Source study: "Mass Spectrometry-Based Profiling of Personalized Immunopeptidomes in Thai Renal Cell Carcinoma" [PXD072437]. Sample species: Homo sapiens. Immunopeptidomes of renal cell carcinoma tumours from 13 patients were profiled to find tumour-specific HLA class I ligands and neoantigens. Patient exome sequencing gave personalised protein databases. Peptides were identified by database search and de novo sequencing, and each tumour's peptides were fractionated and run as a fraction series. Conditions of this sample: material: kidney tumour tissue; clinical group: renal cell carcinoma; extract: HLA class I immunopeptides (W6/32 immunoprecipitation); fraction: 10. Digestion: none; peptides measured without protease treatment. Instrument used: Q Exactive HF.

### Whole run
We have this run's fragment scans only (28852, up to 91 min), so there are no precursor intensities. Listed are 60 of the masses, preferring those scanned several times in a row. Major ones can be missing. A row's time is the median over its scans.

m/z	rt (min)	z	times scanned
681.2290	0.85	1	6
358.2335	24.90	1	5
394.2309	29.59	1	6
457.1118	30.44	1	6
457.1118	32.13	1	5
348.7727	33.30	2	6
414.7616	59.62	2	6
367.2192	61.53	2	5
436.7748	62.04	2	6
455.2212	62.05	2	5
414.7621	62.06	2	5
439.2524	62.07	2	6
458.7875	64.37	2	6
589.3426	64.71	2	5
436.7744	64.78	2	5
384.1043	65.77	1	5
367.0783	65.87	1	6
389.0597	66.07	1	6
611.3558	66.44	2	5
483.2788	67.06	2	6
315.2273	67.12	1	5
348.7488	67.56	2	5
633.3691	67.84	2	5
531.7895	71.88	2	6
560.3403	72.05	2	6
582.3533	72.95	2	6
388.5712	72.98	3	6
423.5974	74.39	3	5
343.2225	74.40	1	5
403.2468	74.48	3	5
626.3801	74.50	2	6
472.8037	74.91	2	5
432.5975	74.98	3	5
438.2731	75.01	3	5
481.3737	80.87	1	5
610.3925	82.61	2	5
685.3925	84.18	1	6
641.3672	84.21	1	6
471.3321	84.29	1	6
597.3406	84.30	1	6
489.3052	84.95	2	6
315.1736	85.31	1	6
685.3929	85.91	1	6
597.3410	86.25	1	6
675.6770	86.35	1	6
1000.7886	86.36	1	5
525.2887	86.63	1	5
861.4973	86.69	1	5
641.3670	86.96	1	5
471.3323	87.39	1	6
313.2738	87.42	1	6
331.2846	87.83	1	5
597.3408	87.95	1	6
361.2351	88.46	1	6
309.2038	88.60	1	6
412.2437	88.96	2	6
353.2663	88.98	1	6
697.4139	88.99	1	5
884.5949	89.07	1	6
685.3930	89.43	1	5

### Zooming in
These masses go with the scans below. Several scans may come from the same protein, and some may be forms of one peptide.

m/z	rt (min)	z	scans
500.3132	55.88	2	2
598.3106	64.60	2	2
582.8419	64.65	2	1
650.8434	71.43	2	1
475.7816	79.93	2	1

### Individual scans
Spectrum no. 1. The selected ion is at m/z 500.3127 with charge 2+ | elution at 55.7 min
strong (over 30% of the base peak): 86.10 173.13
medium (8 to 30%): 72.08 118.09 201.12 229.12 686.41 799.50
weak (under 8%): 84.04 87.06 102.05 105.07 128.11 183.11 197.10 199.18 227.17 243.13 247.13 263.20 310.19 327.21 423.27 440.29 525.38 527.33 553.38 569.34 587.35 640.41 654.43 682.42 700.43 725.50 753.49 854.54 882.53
Fragment assignments: a2 173.13; imm L/I 86.10; y7 799.50; b2 201.12; y6 686.41; imm V 72.08; y1 118.09; y2-H2O 229.12; b2-H2O 183.11; int IGR 327.21; imm E 102.05; a7 725.50; b5 527.33; b7 753.49; b8 882.53; b6 640.41; int IIGR 440.29; int II-CO 199.18; int LE 243.13; imm E-H2O 84.04; a8 854.54; int II 227.17; y2 247.13
Putative IDs:
1) SIIGRLLEV, 95%
From: Serine/threonine-protein phosphatase PP1-alpha catalytic subunit (PPP1CA, P62136)

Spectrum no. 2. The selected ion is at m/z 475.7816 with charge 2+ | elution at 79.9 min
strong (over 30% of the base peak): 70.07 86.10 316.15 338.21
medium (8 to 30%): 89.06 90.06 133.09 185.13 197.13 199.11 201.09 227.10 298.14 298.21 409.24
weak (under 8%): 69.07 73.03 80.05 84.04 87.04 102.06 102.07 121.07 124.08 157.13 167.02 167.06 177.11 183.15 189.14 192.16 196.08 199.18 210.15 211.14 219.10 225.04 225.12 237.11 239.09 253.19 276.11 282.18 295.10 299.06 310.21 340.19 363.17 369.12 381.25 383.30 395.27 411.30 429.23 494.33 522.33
Fragment assignments: imm L/I 86.10; y3 316.15; imm P 70.07; b3 338.21; b4 409.24; y1 90.06; int PE 227.10; a2 197.13; int PE-CO 199.11; y2-H2O 201.09; int LA 185.13; y3-H2O 298.14; int LLA 298.21; b5 522.33; imm E 102.06; int LP 211.14; y4 429.23; a3 310.21; a1 84.04; b2 225.12; int LP-CO 183.15; a5 494.33; int LPE 340.19; a4 381.25; y2 219.10; int LA-CO 157.13; int LLAI 411.30; int AILP 395.27
Putative IDs:
1) [-17.0265]-QLLAILPEA, 99%
From: SCAN domain-containing protein 1 (SCAND1, P57086)

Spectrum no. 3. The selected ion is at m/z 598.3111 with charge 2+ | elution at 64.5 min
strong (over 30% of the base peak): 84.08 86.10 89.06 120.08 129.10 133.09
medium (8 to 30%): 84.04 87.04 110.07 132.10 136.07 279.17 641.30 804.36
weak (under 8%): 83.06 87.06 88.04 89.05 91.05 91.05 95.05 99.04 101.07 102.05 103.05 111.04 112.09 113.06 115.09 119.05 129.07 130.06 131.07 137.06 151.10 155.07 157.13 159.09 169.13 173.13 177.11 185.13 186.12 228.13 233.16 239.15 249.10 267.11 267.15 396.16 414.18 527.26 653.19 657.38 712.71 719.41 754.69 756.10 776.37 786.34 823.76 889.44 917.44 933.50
Fragment assignments: imm F 120.08; imm L/I 86.10; imm Y 136.07; imm H 110.07; y2 279.17; b7 804.36; imm E-H2O 84.04; y1 132.10; b6 641.30; a7 776.37; b2 267.11; imm E 102.05; b8 917.44; b3 414.18; b3-H2O 396.16; b4 527.26; a8 889.44; int IGG 228.13; b2-H2O 249.10
Putative IDs:
1) HEFIGGYIFL, 99%
From: Fermitin family homolog 2 (FERMT2, Q96AC1)

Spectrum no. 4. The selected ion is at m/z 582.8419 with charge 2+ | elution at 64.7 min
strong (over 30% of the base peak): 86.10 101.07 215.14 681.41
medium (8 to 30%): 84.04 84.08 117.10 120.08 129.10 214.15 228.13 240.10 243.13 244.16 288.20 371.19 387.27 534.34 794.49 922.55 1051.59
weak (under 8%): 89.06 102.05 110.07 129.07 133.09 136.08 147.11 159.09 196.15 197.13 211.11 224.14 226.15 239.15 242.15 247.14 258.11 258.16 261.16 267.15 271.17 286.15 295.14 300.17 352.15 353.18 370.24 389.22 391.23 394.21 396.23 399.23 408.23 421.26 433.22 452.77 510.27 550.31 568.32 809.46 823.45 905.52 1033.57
Fragment assignments: imm L/I 86.10; y5 681.41; imm Q 101.07; a2 215.14; y7 922.55; imm F 120.08; y6 794.49; y4 534.34; imm E-H2O 84.04; b2 243.13; b3 371.19; y8 1051.59; y3 387.27; y2 288.20; int EQ-H2O 240.10; int QL-CO 214.15; imm E 102.05; y7-NH3 905.52; int EQ 258.11; int QL 242.15; int FF 295.14; y2-NH3 271.17; b3-H2O 353.18; int LF 261.16; int FF-CO 267.15; int FV 247.14; int LFF 408.23; y3-NH3 370.24; int FFV 394.21; int FFVR 550.31; int QLF 389.22; b8 1033.57
Putative IDs:
1) IEQLFFVRL, 99%
From: COUP transcription factor 2 (NR2F2, P24468) (or a close relative)

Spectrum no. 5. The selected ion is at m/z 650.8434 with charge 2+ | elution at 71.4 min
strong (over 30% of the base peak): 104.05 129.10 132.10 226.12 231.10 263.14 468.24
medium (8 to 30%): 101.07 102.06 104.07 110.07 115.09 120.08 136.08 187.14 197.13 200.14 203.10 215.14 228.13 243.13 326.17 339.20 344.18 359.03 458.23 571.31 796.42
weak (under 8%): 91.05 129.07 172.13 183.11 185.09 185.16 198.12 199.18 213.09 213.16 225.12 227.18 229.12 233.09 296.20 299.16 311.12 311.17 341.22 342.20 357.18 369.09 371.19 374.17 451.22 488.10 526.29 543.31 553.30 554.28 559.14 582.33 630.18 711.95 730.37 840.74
Fragment assignments: imm M 104.05; b2 231.10; y2 263.14; y1 132.10; int PQLE 468.24; int LPQ 339.20; imm E 102.06; b5 571.31; a2 203.10; b4 458.23; imm Q 101.07; b7 796.42; b3-H2O 326.17; b3 344.18; a5 543.31; b5-H2O 553.30; y6 730.37; b5-NH3 554.28; y3-H2O 374.17; b2-H2O 213.09; int ELN 357.18; int LNL 341.22; int QLE 371.19
Putative IDs:
1) TELNLPQLEML, 98%
From: Prefoldin subunit 5 (PFDN5, Q99471)

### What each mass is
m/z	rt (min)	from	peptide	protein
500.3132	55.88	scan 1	SIIGRLLEV	PPP1CA
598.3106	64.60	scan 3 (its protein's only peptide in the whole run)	HEFIGGYIFL	FERMT2 (rests on one peptide)
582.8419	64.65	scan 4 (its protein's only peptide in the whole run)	IEQLFFVRL	NR2F2 (or a close relative) (rests on one peptide)
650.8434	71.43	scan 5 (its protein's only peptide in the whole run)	TELNLPQLEML	PFDN5 (rests on one peptide)
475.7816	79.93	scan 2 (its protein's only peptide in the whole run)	[-17.0265]-QLLAILPEA	SCAND1 (rests on one peptide)